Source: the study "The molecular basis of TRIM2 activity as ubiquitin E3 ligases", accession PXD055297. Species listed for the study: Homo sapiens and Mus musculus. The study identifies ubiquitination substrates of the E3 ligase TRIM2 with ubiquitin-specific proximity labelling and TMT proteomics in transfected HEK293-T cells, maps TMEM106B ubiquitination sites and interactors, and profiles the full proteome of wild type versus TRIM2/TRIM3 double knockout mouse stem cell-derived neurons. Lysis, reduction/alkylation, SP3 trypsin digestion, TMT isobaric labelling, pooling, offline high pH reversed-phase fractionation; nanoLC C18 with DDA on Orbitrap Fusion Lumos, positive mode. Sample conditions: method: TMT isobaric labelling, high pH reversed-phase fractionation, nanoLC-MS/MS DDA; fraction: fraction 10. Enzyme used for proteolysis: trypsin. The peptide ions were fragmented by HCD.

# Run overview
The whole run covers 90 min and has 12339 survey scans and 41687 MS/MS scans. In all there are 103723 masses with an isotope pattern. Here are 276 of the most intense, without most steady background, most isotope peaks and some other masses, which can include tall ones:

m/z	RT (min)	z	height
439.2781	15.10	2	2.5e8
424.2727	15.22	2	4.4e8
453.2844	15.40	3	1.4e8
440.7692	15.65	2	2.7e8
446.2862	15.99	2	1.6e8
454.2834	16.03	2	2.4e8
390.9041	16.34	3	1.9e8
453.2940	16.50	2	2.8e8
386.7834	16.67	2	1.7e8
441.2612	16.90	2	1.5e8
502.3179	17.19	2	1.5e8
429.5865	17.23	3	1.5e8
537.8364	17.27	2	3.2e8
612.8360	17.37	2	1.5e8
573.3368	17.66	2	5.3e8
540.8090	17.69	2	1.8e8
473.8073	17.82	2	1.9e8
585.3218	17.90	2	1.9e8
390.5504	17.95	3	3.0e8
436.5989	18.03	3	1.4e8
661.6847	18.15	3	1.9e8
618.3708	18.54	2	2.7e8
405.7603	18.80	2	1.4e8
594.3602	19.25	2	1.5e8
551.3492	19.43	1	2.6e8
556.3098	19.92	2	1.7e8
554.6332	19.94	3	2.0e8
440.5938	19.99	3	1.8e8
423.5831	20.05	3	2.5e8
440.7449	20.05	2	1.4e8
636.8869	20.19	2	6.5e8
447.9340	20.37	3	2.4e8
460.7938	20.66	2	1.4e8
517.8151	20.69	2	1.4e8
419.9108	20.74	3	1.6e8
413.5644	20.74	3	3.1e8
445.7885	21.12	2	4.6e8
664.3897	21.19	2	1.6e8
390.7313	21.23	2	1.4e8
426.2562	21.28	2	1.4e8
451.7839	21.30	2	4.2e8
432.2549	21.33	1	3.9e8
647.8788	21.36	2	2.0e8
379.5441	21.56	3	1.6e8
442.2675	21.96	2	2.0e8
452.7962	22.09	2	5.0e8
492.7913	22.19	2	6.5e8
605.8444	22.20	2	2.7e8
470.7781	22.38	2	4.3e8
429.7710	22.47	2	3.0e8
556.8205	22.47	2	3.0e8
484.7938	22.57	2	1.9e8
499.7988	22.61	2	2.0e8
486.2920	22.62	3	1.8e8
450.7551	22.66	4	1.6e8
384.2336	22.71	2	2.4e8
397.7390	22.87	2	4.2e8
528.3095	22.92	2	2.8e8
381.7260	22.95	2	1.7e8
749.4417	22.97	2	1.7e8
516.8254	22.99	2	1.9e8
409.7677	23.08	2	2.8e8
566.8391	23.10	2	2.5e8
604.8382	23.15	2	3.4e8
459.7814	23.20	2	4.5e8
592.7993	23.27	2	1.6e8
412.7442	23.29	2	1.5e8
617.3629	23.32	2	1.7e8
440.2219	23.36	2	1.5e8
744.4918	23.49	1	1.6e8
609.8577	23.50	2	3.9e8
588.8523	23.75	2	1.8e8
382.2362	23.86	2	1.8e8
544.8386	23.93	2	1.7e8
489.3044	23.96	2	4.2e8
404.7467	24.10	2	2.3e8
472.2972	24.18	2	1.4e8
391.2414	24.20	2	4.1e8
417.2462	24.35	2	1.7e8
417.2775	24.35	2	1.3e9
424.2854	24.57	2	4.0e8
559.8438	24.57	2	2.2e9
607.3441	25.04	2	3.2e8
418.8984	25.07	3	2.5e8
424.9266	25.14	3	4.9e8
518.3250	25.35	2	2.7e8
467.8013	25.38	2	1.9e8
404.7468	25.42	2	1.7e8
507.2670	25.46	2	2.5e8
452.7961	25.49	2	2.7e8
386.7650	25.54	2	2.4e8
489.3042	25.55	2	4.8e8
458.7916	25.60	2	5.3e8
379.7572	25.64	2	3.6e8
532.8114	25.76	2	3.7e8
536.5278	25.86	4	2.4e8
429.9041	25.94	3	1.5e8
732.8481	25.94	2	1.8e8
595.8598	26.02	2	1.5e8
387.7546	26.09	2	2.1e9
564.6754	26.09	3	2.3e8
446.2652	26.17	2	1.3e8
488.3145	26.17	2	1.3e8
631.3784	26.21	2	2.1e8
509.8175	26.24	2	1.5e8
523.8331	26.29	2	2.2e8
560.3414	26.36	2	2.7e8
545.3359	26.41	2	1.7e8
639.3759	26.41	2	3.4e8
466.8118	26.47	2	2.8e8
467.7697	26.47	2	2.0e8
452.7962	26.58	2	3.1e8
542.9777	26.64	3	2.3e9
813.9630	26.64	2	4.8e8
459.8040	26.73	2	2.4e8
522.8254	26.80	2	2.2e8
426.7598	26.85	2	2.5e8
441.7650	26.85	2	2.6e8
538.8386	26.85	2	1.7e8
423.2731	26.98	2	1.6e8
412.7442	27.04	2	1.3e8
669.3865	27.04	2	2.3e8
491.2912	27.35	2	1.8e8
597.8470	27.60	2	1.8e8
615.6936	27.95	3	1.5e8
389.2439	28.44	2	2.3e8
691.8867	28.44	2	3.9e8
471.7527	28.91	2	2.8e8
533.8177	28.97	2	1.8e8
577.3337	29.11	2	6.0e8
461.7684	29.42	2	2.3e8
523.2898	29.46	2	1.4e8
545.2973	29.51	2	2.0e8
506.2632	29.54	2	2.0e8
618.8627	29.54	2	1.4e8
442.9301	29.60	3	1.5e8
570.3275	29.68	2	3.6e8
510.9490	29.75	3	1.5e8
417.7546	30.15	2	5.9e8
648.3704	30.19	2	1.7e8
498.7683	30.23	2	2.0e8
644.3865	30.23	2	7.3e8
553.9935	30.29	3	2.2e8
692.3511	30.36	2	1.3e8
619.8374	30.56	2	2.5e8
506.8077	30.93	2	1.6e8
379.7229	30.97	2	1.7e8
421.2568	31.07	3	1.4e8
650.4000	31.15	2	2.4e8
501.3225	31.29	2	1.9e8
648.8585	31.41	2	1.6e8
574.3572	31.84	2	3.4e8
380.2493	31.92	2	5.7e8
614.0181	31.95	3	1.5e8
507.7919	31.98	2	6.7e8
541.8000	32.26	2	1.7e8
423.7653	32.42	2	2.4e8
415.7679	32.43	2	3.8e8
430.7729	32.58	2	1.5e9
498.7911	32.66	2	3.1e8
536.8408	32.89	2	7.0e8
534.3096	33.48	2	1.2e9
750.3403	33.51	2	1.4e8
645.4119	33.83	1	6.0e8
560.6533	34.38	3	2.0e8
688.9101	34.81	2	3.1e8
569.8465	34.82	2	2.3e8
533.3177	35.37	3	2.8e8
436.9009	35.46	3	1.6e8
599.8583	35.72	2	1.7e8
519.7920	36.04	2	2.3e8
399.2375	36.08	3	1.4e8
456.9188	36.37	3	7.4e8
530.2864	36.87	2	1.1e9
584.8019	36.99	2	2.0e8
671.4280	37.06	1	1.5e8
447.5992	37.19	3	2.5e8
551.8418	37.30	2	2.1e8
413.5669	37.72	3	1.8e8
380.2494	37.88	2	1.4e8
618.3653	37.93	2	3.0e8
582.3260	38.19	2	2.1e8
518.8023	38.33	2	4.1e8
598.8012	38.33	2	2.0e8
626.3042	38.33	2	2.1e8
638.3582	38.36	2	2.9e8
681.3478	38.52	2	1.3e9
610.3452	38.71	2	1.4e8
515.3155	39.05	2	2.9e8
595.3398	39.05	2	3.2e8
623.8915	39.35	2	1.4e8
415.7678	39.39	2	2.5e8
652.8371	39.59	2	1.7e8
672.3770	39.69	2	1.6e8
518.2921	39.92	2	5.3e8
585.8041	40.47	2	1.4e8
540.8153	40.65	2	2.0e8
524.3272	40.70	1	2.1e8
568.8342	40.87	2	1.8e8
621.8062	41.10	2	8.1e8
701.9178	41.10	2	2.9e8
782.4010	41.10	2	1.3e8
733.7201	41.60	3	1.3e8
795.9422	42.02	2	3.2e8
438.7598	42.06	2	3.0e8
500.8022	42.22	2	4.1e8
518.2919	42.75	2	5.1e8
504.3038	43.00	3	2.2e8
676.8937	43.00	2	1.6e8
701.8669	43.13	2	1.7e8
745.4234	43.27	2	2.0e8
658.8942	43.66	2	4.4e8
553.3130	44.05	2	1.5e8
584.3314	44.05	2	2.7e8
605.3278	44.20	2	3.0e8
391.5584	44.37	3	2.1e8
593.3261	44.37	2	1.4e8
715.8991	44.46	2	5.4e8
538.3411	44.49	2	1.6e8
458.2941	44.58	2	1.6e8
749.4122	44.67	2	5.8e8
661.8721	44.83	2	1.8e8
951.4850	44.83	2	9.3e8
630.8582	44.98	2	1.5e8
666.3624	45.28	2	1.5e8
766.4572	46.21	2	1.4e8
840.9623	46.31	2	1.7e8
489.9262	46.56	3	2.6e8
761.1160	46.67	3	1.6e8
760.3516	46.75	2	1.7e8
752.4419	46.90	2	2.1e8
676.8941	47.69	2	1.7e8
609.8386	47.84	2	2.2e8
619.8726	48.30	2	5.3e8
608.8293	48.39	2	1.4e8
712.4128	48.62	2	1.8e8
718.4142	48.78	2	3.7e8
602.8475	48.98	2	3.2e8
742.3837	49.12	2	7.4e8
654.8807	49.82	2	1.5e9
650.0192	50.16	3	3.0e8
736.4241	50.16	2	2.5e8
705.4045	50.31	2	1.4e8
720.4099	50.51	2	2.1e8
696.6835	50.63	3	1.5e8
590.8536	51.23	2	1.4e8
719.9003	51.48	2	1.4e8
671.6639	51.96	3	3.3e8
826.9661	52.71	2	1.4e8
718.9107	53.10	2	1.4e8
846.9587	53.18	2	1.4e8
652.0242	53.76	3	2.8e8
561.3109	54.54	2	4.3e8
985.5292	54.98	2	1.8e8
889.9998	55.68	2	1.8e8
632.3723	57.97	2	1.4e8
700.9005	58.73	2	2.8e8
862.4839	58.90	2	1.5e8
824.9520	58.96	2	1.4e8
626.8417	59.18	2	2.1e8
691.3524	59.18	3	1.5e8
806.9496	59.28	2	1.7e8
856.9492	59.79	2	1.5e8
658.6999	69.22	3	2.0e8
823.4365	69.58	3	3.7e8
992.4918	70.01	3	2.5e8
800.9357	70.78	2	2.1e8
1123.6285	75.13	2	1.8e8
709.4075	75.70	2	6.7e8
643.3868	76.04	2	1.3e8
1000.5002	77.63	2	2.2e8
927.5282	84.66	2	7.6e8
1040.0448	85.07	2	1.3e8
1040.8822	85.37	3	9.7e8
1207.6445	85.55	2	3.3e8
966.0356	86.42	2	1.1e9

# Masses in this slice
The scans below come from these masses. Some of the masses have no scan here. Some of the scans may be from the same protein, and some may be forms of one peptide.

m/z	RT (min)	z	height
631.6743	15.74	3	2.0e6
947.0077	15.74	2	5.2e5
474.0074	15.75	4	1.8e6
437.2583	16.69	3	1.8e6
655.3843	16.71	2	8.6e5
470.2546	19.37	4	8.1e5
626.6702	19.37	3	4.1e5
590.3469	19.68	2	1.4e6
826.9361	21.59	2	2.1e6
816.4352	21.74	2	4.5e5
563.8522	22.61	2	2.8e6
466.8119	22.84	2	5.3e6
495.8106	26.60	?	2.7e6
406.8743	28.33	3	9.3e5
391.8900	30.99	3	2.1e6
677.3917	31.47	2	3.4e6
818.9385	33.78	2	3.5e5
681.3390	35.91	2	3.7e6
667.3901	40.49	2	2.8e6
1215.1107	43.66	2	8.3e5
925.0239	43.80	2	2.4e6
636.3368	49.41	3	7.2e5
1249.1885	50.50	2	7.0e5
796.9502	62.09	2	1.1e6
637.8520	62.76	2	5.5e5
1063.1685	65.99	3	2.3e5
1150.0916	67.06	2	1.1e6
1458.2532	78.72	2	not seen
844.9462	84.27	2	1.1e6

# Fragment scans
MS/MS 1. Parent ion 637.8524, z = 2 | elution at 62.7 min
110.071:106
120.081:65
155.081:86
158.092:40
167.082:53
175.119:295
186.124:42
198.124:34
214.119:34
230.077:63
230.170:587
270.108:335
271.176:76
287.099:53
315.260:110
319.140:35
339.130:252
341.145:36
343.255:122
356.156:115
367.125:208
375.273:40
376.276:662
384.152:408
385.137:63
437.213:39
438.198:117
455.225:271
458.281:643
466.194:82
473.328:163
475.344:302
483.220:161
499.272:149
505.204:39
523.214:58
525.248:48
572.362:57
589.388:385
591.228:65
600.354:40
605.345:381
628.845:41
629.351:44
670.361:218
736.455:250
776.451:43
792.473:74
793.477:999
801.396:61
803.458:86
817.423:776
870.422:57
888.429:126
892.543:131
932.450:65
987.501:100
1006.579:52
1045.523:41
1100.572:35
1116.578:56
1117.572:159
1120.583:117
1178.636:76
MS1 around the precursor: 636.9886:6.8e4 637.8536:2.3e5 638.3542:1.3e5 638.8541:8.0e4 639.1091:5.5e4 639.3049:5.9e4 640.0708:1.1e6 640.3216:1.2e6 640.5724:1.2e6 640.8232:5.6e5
Matched peaks: 175.119 y1, 605.345 y5, 817.423 y7, 932.450 y8, 343.255 b1, 458.281 b2, 670.361 b4, 801.396 b5, 888.429 b6, 987.501 b7, 158.092 y1-17, 271.176 y2-17, 870.422 b6-18, 315.260 a1, 628.845 parent-18(2+), 230.170 whole tag, 629.351 parent-18(2+)+i
Best candidate: [TMT6plex]-IDPDMSVLR
ID confidence: firm
Source protein: Transcription initiation factor TFIID subunit 2 (Taf2, Q8C176)

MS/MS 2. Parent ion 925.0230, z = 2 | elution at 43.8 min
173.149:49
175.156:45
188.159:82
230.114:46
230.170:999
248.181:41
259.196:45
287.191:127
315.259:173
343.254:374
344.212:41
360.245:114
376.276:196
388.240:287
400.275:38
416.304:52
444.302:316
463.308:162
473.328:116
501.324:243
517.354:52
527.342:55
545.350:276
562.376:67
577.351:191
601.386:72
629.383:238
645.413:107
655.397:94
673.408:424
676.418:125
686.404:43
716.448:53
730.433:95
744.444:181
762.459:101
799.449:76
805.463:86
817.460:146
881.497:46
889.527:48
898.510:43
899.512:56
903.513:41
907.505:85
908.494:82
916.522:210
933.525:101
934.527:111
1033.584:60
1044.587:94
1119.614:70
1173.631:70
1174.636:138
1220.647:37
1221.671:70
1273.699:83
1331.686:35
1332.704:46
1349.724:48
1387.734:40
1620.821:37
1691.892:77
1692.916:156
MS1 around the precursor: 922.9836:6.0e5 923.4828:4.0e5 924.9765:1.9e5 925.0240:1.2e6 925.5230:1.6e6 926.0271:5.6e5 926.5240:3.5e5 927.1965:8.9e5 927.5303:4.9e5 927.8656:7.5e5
Matched peaks: 376.276 y1, 463.308 y2, 577.351 y3, 676.418 y4, 805.463 y5, 933.525 y6, 1119.614 y8, 287.191 b1, 388.240 b2, 501.324 b3, 629.383 b4, 730.433 b5, 817.460 b6, 916.522 b7, 1044.587 b8, 1173.631 b9, 799.449 b6-18, 899.512 b7-17, 259.196 a1, 360.245 a2, 473.328 a3, 601.386 a4, 230.170 whole tag, 934.527 y6+i
Best candidate: [TMT6plex]-GTIQTSVQEVNSK[TMT6plex]
ID confidence: firm
Source protein: Basigin (Bsg, P18572)

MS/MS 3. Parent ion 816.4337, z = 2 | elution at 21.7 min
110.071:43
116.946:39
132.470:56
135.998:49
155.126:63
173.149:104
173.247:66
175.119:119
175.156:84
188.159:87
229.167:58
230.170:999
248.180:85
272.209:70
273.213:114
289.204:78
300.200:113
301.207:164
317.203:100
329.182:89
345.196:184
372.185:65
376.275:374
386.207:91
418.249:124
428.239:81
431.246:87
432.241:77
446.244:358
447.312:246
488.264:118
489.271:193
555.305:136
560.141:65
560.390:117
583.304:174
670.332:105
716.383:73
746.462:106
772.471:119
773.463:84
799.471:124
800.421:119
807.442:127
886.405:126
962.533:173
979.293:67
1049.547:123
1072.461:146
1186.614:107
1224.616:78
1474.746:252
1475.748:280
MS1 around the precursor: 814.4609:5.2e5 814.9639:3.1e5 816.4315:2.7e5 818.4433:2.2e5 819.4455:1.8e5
Matched peaks: 376.275 y1, 447.312 y2, 560.390 y3, 746.462 y5, 962.533 y7, 1049.547 y8, 1186.614 y9, 317.203 b1, 446.244 b2, 583.304 b3, 670.332 b4, 886.405 b6, 1072.461 b8, 428.239 b2-18, 289.204 a1, 418.249 a2, 555.305 a3, 807.442 parent-18(2+), 110.071 H immonium, 230.170 whole tag
Best candidate: [TMT6plex]-SEHSSEGELAK[TMT6plex]
ID confidence: firm
Source protein: Basigin (Bsg, P18572)

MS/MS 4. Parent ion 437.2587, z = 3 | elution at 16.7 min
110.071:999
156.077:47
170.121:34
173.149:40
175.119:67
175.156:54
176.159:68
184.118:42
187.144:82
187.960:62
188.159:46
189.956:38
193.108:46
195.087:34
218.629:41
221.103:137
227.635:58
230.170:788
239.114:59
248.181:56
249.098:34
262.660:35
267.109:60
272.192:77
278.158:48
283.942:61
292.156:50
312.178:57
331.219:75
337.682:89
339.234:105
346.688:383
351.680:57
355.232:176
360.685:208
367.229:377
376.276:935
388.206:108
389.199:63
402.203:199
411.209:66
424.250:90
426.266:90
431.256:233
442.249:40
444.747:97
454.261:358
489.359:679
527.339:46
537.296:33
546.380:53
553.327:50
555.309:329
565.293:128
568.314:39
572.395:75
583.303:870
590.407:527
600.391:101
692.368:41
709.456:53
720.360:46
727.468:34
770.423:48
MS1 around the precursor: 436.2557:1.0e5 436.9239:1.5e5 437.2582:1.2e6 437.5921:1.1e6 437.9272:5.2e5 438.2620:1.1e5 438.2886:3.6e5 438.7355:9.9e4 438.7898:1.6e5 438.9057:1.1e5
Matched peaks: 376.276 y1, 489.359 y2, 590.407 y3, 727.468 y4, 367.229 b1, 184.118 b1(2+), 454.261 b2, 227.635 b2(2+), 583.303 b3, 292.156 b3(2+), 720.360 b4, 360.685 b4(2+), 411.209 b5(2+), 572.395 y3-18, 709.456 y4-18, 355.232 y4-18(2+), 218.629 b2-18(2+), 565.293 b3-18, 351.680 b4-18(2+), 402.203 b5-18(2+), 339.234 a1, 426.266 a2, 555.309 a3, 692.368 a4, 431.256 parent-18(3+), 221.103 int(HT-18), 239.114 int(HT), 249.098 int(EH-18), 267.109 int(EH), 110.071 H immonium, 230.170 whole tag
Best candidate: [TMT6plex]-HSEHTLK[TMT6plex]
ID confidence: firm
Source protein: Archaemetzincin-2 (Amz2, Q400C8)

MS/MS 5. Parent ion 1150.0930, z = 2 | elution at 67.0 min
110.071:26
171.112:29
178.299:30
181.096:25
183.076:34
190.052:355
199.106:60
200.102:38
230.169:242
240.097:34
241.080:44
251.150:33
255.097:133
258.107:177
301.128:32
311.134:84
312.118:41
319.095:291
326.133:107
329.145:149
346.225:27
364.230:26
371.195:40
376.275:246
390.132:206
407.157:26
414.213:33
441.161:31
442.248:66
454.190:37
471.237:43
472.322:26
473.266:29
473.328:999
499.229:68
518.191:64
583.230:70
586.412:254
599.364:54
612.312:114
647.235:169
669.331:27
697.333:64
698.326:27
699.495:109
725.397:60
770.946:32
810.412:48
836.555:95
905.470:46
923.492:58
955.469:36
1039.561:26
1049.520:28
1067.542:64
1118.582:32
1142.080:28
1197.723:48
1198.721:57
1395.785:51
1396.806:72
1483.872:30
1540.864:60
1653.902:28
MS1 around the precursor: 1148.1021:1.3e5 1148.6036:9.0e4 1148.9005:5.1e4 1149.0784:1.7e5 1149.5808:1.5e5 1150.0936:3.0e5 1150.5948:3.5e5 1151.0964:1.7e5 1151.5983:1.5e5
Matched peaks: 376.275 y1, 473.328 y2, 586.412 y3, 699.495 y4, 836.555 y5, 1197.723 y8, 190.052 b1, 319.095 b2, 390.132 b3, 518.191 b4, 647.235 b5, 255.097 b2-64, 326.133 b3-64, 454.190 b4-64, 171.112 int(LG), 181.096 int(PT-18), 199.106 int(PT), 200.102 int(AQ), 240.097 int(QE-18), 251.150 int(HL), 258.107 int(QE), 301.128 int(YH), 311.134 int(EAQ-18), 329.145 int(EAQ), 414.213 int(YHL), 499.229 int(PTYH), 612.312 int(PTYHL), 697.333 int(PTPTYH), 725.397 int(PTYHLL), 110.071 H immonium, 230.169 whole tag, 1198.721 y8+i
Best candidate: [Acetyl]-M[Oxidation]EAQELGSPTPTYHLLPK[TMT6plex]
ID confidence: firm
Source protein: Y+L amino acid transporter 2 (Slc7a6, Q8BGK6)

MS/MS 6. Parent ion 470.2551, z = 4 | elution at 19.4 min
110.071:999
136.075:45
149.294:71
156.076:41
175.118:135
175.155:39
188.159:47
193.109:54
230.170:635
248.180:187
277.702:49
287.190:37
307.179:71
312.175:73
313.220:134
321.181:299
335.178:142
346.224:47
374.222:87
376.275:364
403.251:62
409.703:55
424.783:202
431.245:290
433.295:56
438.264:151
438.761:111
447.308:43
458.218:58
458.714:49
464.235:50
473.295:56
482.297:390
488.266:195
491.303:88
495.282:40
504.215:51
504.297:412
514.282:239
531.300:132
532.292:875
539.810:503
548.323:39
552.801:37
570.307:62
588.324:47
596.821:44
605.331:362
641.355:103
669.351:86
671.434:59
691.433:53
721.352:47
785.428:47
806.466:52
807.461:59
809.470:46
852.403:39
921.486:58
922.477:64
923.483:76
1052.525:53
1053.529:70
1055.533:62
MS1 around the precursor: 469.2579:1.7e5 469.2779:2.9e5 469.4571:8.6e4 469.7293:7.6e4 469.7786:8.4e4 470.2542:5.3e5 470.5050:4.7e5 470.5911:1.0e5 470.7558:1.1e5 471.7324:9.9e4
Matched peaks: 376.275 y1, 491.303 y2, 424.783 y3(2+), 482.297 y4(2+), 539.810 y5(2+), 605.331 y6(2+), 287.190 b1, 374.222 b2, 431.245 b3, 532.292 b4, 669.351 b5, 335.178 b5(2+), 473.295 y2-18, 531.300 y5-17(2+), 596.821 y6-17(2+), 514.282 b4-18, 346.224 a2, 403.251 a3, 504.297 a4, 641.355 a5, 110.071 H immonium, 230.170 whole tag
Best candidate: [TMT6plex]-GSGTHMN[Deamidated]DK[TMT6plex]DK[TMT6plex]
ID confidence: firm
Source protein: Basigin (Bsg, P18572)

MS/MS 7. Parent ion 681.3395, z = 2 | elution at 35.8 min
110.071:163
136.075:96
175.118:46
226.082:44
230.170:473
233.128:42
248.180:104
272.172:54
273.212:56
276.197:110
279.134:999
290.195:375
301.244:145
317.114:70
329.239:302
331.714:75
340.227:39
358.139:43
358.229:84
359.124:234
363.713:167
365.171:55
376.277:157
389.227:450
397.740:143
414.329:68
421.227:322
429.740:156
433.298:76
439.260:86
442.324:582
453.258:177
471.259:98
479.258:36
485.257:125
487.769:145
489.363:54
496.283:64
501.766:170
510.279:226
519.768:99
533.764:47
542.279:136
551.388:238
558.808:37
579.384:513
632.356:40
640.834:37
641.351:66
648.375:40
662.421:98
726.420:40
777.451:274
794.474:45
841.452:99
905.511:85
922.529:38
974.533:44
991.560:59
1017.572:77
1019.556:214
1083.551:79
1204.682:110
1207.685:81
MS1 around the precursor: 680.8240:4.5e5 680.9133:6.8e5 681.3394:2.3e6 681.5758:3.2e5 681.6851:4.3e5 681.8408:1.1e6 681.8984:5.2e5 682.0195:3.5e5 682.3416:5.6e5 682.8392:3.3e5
Matched peaks: 279.134 y2, 329.239 b1, 442.324 b2, 579.384 b3, 726.420 b4, 363.713 b4(2+), 841.452 b5, 421.227 b5(2+), 485.257 b6(2+), 1083.551 b7, 542.279 b7(2+), 662.421 b4-64, 777.451 b5-64, 905.511 b6-64, 1019.556 b7-64, 533.764 b7-17(2+), 301.244 a1, 414.329 a2, 551.388 a3, 358.139 int(DQN), 110.071 H immonium, 136.075 Y immonium, 230.170 whole tag
Best candidate: [TMT6plex]-VLHM[Oxidation]DQNPY
ID confidence: firm
Source protein: Rab GDP dissociation inhibitor beta (Gdi2, Q61598)

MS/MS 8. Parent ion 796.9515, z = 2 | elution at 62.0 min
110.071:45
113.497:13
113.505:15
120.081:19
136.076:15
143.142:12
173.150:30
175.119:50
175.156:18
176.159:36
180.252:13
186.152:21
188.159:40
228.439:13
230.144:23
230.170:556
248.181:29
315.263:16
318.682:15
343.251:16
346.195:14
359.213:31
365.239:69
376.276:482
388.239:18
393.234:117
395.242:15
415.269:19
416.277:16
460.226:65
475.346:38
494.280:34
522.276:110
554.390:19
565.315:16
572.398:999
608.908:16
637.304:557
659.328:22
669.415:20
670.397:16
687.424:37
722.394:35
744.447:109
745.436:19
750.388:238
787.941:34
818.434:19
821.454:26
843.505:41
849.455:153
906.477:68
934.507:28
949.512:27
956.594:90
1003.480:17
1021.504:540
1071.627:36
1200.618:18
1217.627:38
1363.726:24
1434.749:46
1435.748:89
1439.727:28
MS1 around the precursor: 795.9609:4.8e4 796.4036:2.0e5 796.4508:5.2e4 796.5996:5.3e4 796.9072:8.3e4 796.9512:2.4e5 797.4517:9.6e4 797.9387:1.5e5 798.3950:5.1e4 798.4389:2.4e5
Matched peaks: 376.276 y1, 475.346 y2, 572.398 y3, 687.424 y4, 744.447 y5, 956.594 y7, 1071.627 y8, 393.234 b1, 522.276 b2, 637.304 b3, 750.388 b4, 849.455 b5, 906.477 b6, 1021.504 b7, 1217.627 b9, 554.390 y3-18, 669.415 y4-18, 670.397 y4-17, 365.239 a1, 494.280 a2, 722.394 a4, 787.941 parent-18(2+), 136.076 Y immonium, 230.170 whole tag
Best candidate: [TMT6plex]-YEDLVGDPVK[TMT6plex]
ID confidence: firm
Source protein: Carbohydrate sulfotransferase 2 (Chst2, Q80WV3)

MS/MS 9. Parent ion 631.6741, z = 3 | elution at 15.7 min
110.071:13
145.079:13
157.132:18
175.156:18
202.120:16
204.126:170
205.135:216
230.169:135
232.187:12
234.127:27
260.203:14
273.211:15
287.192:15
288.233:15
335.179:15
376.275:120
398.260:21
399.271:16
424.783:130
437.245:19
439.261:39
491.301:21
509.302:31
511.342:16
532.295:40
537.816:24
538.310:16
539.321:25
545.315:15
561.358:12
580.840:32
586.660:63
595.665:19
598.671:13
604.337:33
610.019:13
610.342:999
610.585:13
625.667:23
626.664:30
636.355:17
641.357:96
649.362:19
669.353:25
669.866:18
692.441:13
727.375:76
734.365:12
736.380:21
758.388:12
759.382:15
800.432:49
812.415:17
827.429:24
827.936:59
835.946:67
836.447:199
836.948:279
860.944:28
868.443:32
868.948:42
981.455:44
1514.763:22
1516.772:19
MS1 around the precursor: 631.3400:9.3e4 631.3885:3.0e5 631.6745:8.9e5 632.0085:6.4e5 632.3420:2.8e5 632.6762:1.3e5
Against scan 6, this peptide measures about 15.01 Da heavier. The peaks in common include scan 6's b1, b4, b5, b5(2+), y1, y2 and y3(2+).
Matched peaks: 376.275 y1, 491.301 y2, 424.783 y3(2+), 539.321 y5(2+), 287.192 b1, 532.295 b4, 669.353 b5, 335.179 b5(2+), 759.382 b10(2+), 981.455 b8-64, 641.357 a5, 610.342 parent-64(3+), 625.667 parent-18(3+), 110.071 H immonium, 230.169 whole tag
Best candidate: [TMT6plex]-GSGTHM[Oxidation]NDK[TMT6plex]DK[TMT6plex]
ID confidence: good
Source protein: Basigin (Bsg, P18572)

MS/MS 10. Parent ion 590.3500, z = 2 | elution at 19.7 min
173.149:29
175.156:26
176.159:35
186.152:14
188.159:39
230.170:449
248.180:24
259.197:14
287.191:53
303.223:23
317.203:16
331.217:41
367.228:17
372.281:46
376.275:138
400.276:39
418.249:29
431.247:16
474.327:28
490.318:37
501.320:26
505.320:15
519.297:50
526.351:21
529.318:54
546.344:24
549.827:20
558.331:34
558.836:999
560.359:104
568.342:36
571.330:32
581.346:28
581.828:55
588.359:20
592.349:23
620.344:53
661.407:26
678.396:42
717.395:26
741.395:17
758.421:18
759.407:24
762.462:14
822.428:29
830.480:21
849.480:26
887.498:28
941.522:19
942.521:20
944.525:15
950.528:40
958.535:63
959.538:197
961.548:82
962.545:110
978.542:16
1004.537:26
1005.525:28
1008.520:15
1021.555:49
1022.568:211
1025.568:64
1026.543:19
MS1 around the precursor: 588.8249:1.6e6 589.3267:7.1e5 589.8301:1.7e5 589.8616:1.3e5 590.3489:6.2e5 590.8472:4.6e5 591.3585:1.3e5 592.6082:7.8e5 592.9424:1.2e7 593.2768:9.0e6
Matched peaks: 376.275 y1, 560.359 y3, 661.407 y4, 849.480 y6, 331.217 b1, 418.249 b2, 519.297 b3, 620.344 b4, 717.395 b5, 303.223 a1, 592.349 a4, 581.346 parent-18(2+), 230.170 whole tag
Best candidate: [TMT6plex]-TSTTPSK[TMT6plex]
ID confidence: firm
Source protein: Peregrin (Brpf1, B2RRD7)

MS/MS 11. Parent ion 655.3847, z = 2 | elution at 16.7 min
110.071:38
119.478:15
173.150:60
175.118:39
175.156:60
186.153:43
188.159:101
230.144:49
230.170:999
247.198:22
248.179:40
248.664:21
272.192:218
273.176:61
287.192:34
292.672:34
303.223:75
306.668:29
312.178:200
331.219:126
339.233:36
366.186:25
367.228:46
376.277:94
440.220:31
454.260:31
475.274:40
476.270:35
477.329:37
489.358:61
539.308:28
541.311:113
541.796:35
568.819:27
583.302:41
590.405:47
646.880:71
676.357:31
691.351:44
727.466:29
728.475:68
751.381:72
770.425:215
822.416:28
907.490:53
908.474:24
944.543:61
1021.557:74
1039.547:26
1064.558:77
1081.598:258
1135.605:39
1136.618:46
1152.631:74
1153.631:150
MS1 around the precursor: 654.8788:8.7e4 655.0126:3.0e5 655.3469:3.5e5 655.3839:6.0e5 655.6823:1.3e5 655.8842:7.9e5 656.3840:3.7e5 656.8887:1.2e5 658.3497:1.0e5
The same neutral mass as scan 4, in a different charge state and at about the same time. The peaks in common include scan 4's b1, b2, b3, y1, y2, y3 and y4.
Matched peaks: 376.277 y1, 489.358 y2, 590.405 y3, 727.466 y4, 367.228 b1, 454.260 b2, 583.302 b3, 339.233 a1, 110.071 H immonium, 230.170 whole tag
Best candidate: [TMT6plex]-HSEHTLK[TMT6plex]
ID confidence: good
Source protein: Archaemetzincin-2 (Amz2, Q400C8)

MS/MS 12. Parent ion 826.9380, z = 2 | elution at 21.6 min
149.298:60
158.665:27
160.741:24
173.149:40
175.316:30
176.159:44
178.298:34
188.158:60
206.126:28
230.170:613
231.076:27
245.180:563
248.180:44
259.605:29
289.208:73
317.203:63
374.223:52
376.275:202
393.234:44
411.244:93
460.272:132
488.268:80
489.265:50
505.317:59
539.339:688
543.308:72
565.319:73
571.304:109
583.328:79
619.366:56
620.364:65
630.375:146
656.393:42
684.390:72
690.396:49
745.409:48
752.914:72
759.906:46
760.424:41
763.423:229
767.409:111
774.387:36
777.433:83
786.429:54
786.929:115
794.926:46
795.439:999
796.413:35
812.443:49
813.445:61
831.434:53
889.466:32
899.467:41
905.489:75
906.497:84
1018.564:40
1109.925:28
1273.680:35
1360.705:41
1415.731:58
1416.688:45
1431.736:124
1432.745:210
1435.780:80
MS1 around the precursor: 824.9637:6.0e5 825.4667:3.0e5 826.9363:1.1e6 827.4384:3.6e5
Matched peaks: 376.275 y1, 505.317 y2, 619.366 y3, 690.396 y4, 777.433 y5, 905.489 y6, 1018.564 y7, 317.203 b1, 374.223 b2, 488.268 b3, 571.304 b4-64, 684.390 b5-64, 812.443 b6-64, 289.208 a1, 460.272 a3, 230.170 whole tag, 906.497 y6+i
Best candidate: [TMT6plex]-SGNM[Oxidation]IQSANEK[TMT6plex]
ID confidence: good
Source protein: CLIP-associating protein 1 (Clasp1, Q80TV8)

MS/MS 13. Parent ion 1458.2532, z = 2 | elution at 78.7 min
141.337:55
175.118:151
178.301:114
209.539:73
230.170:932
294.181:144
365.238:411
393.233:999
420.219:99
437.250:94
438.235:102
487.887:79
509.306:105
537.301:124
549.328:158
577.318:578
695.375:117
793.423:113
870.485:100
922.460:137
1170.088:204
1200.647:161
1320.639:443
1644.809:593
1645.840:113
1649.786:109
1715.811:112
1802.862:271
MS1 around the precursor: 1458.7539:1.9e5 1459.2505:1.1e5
Matched peaks: 175.118 y1, 437.250 y3, 793.423 y6, 922.460 y7, 1320.639 y11, 1644.809 y14, 1802.862 y16, 1170.088 y22(2+), 393.233 b1, 577.318 b3, 870.485 b6, 1200.647 b10, 420.219 y3-17, 365.238 a1, 549.328 a3, 294.181 int(PPV), 438.235 int(PPVGS), 537.301 int(PPVGSV), 230.170 whole tag
Best candidate: [TMT6plex]-YPSPPVGSVSAPNLPTAEENLEYVR
ID confidence: good
Source protein: Crk-like protein (Crkl, P47941)

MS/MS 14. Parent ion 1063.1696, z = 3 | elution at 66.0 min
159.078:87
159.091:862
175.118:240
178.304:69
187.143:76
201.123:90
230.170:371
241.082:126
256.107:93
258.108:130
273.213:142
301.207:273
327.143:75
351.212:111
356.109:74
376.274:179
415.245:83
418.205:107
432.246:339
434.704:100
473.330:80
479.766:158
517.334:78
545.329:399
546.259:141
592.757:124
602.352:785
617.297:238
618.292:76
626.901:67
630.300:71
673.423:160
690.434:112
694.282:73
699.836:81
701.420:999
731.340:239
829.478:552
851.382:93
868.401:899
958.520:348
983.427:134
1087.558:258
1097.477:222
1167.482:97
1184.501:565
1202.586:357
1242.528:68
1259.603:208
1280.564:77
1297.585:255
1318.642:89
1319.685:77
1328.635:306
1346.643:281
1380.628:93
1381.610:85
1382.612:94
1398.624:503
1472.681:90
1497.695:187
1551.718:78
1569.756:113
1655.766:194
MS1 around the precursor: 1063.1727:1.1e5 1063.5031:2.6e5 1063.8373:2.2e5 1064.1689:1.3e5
Matched peaks: 175.118 y1, 418.205 y3, 546.259 y4, 617.297 y5, 731.340 y6, 868.401 y7, 434.704 y7(2+), 983.427 y8, 1097.477 y9, 1184.501 y10, 592.757 y10(2+), 1297.585 y11, 1398.624 y12, 1497.695 y13, 1655.766 y15, 301.207 b1, 432.246 b2, 545.329 b3, 602.352 b4, 701.420 b5, 829.478 b6, 958.520 b7, 1087.558 b8, 1202.586 b9, 1259.603 b10, 1346.643 b11, 851.382 y7-17, 1167.482 y10-17, 1280.564 y11-17, 1380.628 y12-18, 1381.610 y12-17, 1551.718 y14-17, 1328.635 b11-18, 273.213 a1, 517.334 a3, 673.423 a5, 1318.642 a11, 159.078 int(SA), 201.123 int(VT), 258.108 int(QE), 159.091 W immonium, 230.170 whole tag, 1382.612 y12-17+i
Best candidate: [TMT6plex]-AMLGVQEEDGSWSAVTLSNDHNAQNER
ID confidence: firm
Source protein: [Pyruvate dehydrogenase [acetyl-transferring]]-phosphatase 1, mitochondrial (Pdp1, Q3UV70)

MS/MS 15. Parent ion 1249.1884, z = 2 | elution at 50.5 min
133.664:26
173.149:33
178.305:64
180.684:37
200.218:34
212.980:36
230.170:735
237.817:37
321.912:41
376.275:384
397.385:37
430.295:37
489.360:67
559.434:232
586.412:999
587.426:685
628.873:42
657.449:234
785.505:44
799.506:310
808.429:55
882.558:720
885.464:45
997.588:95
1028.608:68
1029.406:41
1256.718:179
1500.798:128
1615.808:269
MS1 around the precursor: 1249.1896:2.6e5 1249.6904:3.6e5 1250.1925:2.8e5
Matched peaks: 376.275 y1, 489.360 y2, 586.412 y3, 657.449 y4, 785.505 y6, 882.558 y7, 997.588 y8, 587.426 b1, 799.506 b3, 1028.608 b5, 1256.718 b7, 1500.798 b9, 1615.808 b10, 559.434 a1, 230.170 whole tag
Best candidate: [TMT6plex]-K[TMT6plex]PDQTLDEDDPGAAPLK[TMT6plex]
ID confidence: firm
Source protein: Basigin (Bsg, P18572)

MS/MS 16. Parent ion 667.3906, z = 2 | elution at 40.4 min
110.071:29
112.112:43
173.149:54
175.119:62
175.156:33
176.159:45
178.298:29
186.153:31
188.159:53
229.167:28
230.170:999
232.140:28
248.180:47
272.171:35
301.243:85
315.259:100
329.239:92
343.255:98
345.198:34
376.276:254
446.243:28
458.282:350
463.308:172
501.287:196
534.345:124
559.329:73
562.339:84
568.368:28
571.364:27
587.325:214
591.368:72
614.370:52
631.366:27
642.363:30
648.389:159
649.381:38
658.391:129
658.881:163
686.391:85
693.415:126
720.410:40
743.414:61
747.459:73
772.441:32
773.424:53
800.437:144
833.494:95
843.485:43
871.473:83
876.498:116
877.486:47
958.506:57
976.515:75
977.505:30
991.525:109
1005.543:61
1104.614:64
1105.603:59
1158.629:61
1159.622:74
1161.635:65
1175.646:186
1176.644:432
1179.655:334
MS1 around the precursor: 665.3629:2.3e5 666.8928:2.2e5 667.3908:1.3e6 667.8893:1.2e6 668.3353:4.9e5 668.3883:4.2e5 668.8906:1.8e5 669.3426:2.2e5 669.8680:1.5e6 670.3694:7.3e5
Matched peaks: 376.276 y1, 463.308 y2, 534.345 y3, 648.389 y4, 747.459 y5, 876.498 y6, 991.525 y7, 343.255 b1, 458.282 b2, 587.325 b3, 686.391 b4, 800.437 b5, 871.473 b6, 958.506 b7, 631.366 y4-17, 315.259 a1, 559.329 a3, 772.441 a5, 658.391 parent-18(2+), 658.881 parent-17(2+), 230.170 whole tag
Best candidate: [TMT6plex]-LDEVNASK[TMT6plex]
ID confidence: firm
Source protein: Peregrin (Brpf1, B2RRD7)

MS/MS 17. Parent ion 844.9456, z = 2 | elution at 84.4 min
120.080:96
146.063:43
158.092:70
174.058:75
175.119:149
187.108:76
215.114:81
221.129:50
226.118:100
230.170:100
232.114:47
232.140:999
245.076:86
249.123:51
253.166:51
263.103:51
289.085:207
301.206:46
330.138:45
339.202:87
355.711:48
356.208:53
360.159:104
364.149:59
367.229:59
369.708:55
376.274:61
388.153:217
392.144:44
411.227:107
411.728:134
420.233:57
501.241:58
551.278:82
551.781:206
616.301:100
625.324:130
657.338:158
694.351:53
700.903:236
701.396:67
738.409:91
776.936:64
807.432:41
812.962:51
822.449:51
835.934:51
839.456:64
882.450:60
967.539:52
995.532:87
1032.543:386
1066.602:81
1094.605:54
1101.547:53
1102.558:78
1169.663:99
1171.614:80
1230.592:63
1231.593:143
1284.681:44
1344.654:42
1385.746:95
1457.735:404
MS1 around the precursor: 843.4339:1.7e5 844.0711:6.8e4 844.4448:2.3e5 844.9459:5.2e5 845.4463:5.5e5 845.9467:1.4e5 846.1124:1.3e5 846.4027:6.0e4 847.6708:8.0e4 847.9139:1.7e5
Matched peaks: 175.119 y1, 232.140 y2, 694.351 y6, 807.432 y7, 1032.543 y9, 700.903 y12(2+), 174.058 b1, 289.085 b2, 388.153 b3, 501.241 b4, 657.338 b5, 882.450 b7, 995.532 b8, 1094.605 b9, 1457.735 b12, 158.092 y1-17, 215.114 y2-17, 330.138 y3-17, 1171.614 y10-17, 146.063 a1, 360.159 a3, 967.539 a8, 1066.602 a9, 835.934 parent-18(2+), 221.129 int(TF-28), 226.118 int(PQ), 249.123 int(TF), 263.103 int(FD), 339.202 int(PQI), 364.149 int(TFD), 120.080 F immonium
Best candidate: [Acetyl]-MDVLRPQIVTFDGR
ID confidence: firm
Source protein: Activating signal cointegrator 1 complex subunit 1 (Ascc1, Q9D8Z1)

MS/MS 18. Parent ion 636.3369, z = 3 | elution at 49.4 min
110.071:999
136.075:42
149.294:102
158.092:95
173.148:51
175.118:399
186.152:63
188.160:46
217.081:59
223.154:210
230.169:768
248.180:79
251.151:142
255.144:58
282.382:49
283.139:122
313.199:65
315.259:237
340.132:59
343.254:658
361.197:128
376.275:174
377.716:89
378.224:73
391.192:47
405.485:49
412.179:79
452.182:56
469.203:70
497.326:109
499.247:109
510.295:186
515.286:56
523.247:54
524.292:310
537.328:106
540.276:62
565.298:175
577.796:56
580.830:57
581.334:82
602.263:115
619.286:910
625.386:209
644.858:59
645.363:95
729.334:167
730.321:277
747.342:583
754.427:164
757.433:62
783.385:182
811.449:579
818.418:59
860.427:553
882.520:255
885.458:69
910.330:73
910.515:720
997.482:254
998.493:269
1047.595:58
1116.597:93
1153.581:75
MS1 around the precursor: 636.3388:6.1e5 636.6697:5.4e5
Matched peaks: 175.118 y1, 391.192 y3, 619.286 y5, 747.342 y6, 860.427 y7, 997.482 y8, 499.247 y8(2+), 1153.581 y10, 343.254 b1, 497.326 b3, 625.386 b4, 754.427 b5, 811.449 b6, 910.515 b7, 524.292 b8(2+), 580.830 b9(2+), 644.858 b10(2+), 158.092 y1-17, 602.263 y5-17, 729.334 y6-18, 730.321 y6-17, 515.286 b8-18(2+), 315.259 a1, 882.520 a7, 217.081 int(SE), 223.154 int(HI-28), 251.151 int(HI), 283.139 int(PGQ), 412.179 int(PGQE), 469.203 int(PGQEG), 110.071 H immonium, 230.169 whole tag, 998.493 y8+i
Best candidate: [TMT6plex]-LPGQEGVHIQPMSER
ID confidence: firm
Source protein: Prickle-like protein 2 (Prickle2, Q80Y24)

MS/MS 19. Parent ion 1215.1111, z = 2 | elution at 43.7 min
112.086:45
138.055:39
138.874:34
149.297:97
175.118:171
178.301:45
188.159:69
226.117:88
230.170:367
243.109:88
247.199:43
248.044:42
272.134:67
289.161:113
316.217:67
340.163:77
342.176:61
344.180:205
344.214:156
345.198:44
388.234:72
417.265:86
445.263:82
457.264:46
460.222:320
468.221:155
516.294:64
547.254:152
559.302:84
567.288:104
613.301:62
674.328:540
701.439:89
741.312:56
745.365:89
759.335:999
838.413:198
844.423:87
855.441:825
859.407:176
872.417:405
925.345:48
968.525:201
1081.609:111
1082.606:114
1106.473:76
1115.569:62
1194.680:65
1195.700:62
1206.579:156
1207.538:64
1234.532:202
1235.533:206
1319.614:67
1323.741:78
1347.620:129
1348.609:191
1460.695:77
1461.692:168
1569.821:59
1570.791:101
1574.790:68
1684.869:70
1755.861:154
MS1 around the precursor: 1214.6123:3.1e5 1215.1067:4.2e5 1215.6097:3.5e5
Matched peaks: 175.118 y1, 289.161 y2, 388.234 y3, 516.294 y4, 855.441 y7, 968.525 y8, 1081.609 y9, 1194.680 y10, 1569.821 y13, 344.214 b1, 445.263 b2, 559.302 b3, 674.328 b4, 745.365 b5, 859.407 b6, 1106.473 b8, 1234.532 b9, 1347.620 b10, 1460.695 b11, 272.134 y2-17, 613.301 y5-17, 838.413 y7-17, 316.217 a1, 417.265 a2, 1319.614 a10, 226.117 int(PQ), 243.109 int(QN), 340.163 int(PQN), 342.176 int(NQV), 468.221 int(PQNQ), 567.288 int(PQNQV), 112.086 R-17 immonium, 230.170 whole tag, 1082.606 y9+i, 1235.533 b9+i, 1461.692 b11+i
Best candidate: [TMT6plex]-NTNDANSC[Carbamidomethyl]QIIIPQNQVNR isolated at M+1
ID confidence: fair
Could also be: [TMT6plex]-NTNDANSC[Carbamidomethyl]Q[Deamidated]IIIPQNQVNR (speculative)
The 1 Da shift has two readings: isotope or deamidation.
Source protein: Rab GDP dissociation inhibitor beta (Gdi2, Q61598) (or a close relative)

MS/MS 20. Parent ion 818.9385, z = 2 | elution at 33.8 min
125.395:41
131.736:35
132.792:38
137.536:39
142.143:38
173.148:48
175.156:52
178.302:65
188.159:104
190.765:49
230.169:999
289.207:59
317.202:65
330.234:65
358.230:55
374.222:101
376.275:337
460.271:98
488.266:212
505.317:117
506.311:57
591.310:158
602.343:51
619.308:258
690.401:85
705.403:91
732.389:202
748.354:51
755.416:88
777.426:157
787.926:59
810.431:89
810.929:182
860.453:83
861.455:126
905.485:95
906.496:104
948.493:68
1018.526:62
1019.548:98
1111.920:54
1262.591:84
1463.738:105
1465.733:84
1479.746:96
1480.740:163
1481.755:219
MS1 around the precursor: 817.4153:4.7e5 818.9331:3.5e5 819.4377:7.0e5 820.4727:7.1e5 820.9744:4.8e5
Against scan 12, the neutral mass is about 16.00 Da lighter. Shared peaks include that scan's b1, b2, b3, y1, y2, y4, y5 and y6.
Matched peaks: 376.275 y1, 505.317 y2, 690.401 y4, 777.426 y5, 905.485 y6, 317.202 b1, 374.222 b2, 488.266 b3, 619.308 b4, 732.389 b5, 860.453 b6, 1018.526 b8, 602.343 y3-17, 289.207 a1, 460.271 a3, 591.310 a4, 810.431 parent-17(2+), 230.169 whole tag, 906.496 y6+i
Best candidate: [TMT6plex]-SGNMIQSANEK[TMT6plex]
ID confidence: firm
Source protein: CLIP-associating protein 1 (Clasp1, Q80TV8)

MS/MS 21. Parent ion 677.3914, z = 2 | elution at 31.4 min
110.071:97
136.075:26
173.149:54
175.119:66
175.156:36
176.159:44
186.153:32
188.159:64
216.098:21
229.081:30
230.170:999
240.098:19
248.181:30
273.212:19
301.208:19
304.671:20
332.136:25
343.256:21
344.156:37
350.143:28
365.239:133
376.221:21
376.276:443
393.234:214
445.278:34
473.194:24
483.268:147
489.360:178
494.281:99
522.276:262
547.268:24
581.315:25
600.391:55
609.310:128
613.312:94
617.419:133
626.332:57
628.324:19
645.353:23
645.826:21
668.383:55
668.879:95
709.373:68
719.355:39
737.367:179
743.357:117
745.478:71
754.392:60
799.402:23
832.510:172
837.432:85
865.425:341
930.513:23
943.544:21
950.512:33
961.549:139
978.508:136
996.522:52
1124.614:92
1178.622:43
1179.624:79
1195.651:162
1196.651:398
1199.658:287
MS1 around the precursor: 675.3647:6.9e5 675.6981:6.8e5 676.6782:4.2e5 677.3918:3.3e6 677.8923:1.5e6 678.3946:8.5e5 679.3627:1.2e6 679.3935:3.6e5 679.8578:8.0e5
Matched peaks: 376.276 y1, 489.360 y2, 617.419 y3, 745.478 y4, 832.510 y5, 961.549 y6, 393.234 b1, 522.276 b2, 609.310 b3, 737.367 b4, 865.425 b5, 978.508 b6, 600.391 y3-17, 943.544 y6-18, 719.355 b4-18, 365.239 a1, 494.281 a2, 581.315 a3, 709.373 a4, 837.432 a5, 950.512 a6, 668.383 parent-18(2+), 668.879 parent-17(2+), 216.098 int(SQ), 344.156 int(SQQ), 136.075 Y immonium, 230.170 whole tag
Best candidate: [TMT6plex]-YESQQIK[TMT6plex]
ID confidence: firm
Source protein: Round spermatid basic protein 1-like (Rsbn1l, D3Z0K6)

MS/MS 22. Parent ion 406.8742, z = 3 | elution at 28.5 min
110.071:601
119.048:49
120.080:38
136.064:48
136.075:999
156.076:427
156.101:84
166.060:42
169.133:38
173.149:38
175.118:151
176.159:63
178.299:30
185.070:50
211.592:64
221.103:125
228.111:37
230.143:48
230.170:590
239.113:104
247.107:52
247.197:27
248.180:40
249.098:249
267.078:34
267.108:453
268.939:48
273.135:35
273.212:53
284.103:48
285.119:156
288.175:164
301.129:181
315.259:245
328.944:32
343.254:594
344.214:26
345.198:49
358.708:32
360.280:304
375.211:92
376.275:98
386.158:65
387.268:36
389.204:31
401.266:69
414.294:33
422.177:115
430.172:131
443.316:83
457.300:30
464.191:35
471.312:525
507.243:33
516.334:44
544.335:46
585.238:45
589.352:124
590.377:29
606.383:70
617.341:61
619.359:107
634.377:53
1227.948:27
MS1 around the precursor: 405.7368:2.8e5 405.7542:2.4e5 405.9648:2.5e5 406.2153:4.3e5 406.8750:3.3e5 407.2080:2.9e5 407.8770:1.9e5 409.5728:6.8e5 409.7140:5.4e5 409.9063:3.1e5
Matched peaks: 156.076 y1, 285.119 y2, 422.177 y3, 211.592 y3(2+), 585.238 y4, 343.254 b1, 471.312 b2, 634.377 b3, 267.108 y2-18, 430.172 y6-17(2+), 315.259 a1, 443.316 a2, 606.383 a3, 273.135 int(YH-28), 301.129 int(YH), 464.191 int(YYH), 110.071 H immonium, 136.075 Y immonium, 230.170 whole tag
Best candidate: [TMT6plex]-LQYYHEH
ID confidence: firm
Source protein: Arylsulfatase B (Arsb, P50429)

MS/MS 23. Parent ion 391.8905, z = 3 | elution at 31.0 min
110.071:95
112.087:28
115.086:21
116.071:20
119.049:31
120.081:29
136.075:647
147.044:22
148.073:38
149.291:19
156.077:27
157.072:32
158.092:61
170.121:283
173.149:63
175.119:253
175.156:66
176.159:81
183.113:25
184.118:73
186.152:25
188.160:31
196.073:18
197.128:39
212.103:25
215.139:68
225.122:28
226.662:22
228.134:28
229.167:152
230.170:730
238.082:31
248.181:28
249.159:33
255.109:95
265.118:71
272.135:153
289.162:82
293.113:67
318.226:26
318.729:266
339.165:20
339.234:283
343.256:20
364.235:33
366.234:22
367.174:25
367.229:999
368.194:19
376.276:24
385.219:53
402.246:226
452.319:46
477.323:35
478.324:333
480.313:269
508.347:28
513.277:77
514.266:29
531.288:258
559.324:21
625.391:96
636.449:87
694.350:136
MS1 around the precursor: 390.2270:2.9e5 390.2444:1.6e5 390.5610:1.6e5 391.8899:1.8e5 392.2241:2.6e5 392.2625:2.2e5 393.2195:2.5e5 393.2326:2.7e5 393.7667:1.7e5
Matched peaks: 175.119 y1, 289.162 y2, 402.246 y3, 531.288 y4, 694.350 y5, 367.229 b1, 184.118 b1(2+), 480.313 b2, 158.092 y1-17, 272.135 y2-17, 385.219 y3-17, 513.277 y4-18, 514.266 y4-17, 339.165 y5-17(2+), 339.234 a1, 452.319 a2, 228.134 int(LN), 265.118 int(YE-28), 293.113 int(YE), 110.071 H immonium, 112.087 R-17 immonium, 136.075 Y immonium, 230.170 whole tag
Best candidate: [TMT6plex]-HLYELNR
ID confidence: firm
Source protein: Ubiquitin carboxyl-terminal hydrolase 32 (Usp32, F8VPZ3) (or a close relative)

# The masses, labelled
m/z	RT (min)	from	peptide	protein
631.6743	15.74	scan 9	[TMT6plex]-GSGTHM[Oxidation]NDK[TMT6plex]DK[TMT6plex]	Bsg
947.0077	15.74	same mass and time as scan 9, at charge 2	[TMT6plex]-GSGTHM[Oxidation]NDK[TMT6plex]DK[TMT6plex]	Bsg
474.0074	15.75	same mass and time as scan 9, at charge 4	[TMT6plex]-GSGTHM[Oxidation]NDK[TMT6plex]DK[TMT6plex]	Bsg
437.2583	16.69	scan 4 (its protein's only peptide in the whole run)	[TMT6plex]-HSEHTLK[TMT6plex]	Amz2 (rests on one peptide)
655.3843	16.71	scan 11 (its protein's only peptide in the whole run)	[TMT6plex]-HSEHTLK[TMT6plex]	Amz2 (rests on one peptide)
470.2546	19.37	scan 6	[TMT6plex]-GSGTHMN[Deamidated]DK[TMT6plex]DK[TMT6plex]	Bsg
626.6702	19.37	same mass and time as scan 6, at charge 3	[TMT6plex]-GSGTHMN[Deamidated]DK[TMT6plex]DK[TMT6plex]	Bsg
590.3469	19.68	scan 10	[TMT6plex]-TSTTPSK[TMT6plex]	Brpf1
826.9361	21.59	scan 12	[TMT6plex]-SGNM[Oxidation]IQSANEK[TMT6plex]	Clasp1
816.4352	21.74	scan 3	[TMT6plex]-SEHSSEGELAK[TMT6plex]	Bsg
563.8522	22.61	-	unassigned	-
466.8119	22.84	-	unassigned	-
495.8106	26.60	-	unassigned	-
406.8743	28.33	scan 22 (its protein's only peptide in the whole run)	[TMT6plex]-LQYYHEH	Arsb (rests on one peptide)
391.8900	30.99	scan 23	[TMT6plex]-HLYELNR	Usp32 (or a close relative)
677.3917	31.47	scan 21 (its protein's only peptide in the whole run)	[TMT6plex]-YESQQIK[TMT6plex]	Rsbn1l (rests on one peptide)
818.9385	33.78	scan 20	[TMT6plex]-SGNMIQSANEK[TMT6plex]	Clasp1
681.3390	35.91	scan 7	[TMT6plex]-VLHM[Oxidation]DQNPY	Gdi2
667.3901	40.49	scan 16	[TMT6plex]-LDEVNASK[TMT6plex]	Brpf1
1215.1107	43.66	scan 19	[TMT6plex]-NTNDANSC[Carbamidomethyl]QIIIPQNQVNR isolated at M+1 (uncertain)	Gdi2 (or a close relative)
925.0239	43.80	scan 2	[TMT6plex]-GTIQTSVQEVNSK[TMT6plex]	Bsg
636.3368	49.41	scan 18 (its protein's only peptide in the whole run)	[TMT6plex]-LPGQEGVHIQPMSER	Prickle2 (rests on one peptide)
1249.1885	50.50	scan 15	[TMT6plex]-K[TMT6plex]PDQTLDEDDPGAAPLK[TMT6plex]	Bsg
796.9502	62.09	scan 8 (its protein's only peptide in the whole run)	[TMT6plex]-YEDLVGDPVK[TMT6plex]	Chst2 (rests on one peptide)
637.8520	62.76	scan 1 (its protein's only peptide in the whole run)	[TMT6plex]-IDPDMSVLR	Taf2 (rests on one peptide)
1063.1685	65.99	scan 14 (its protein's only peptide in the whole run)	[TMT6plex]-AMLGVQEEDGSWSAVTLSNDHNAQNER	Pdp1 (rests on one peptide)
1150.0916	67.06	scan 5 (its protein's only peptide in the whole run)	[Acetyl]-M[Oxidation]EAQELGSPTPTYHLLPK[TMT6plex]	Slc7a6 (rests on one peptide)
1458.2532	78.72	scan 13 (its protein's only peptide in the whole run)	[TMT6plex]-YPSPPVGSVSAPNLPTAEENLEYVR	Crkl (rests on one peptide)
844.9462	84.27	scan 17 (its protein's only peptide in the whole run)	[Acetyl]-MDVLRPQIVTFDGR	Ascc1 (rests on one peptide)

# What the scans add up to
- Scans 2, 3, 6, 9 and 15: 4 peptides of Basigin (Bsg, P18572). These scans cover residues 140-152, 229-239 and 354-381 of its 389 residues.
- Scans 7 and 19: 2 peptides of Rab GDP dissociation inhibitor beta (Gdi2, Q61598). These scans cover residues 30-38 and 310-328 of its 445 residues. 1 of the peptides could also come from a close relative.
- Scans 10 and 16: 2 peptides of Peregrin (Brpf1, B2RRD7). These scans cover residues 791-798 and 1014-1020 of its 1212 residues.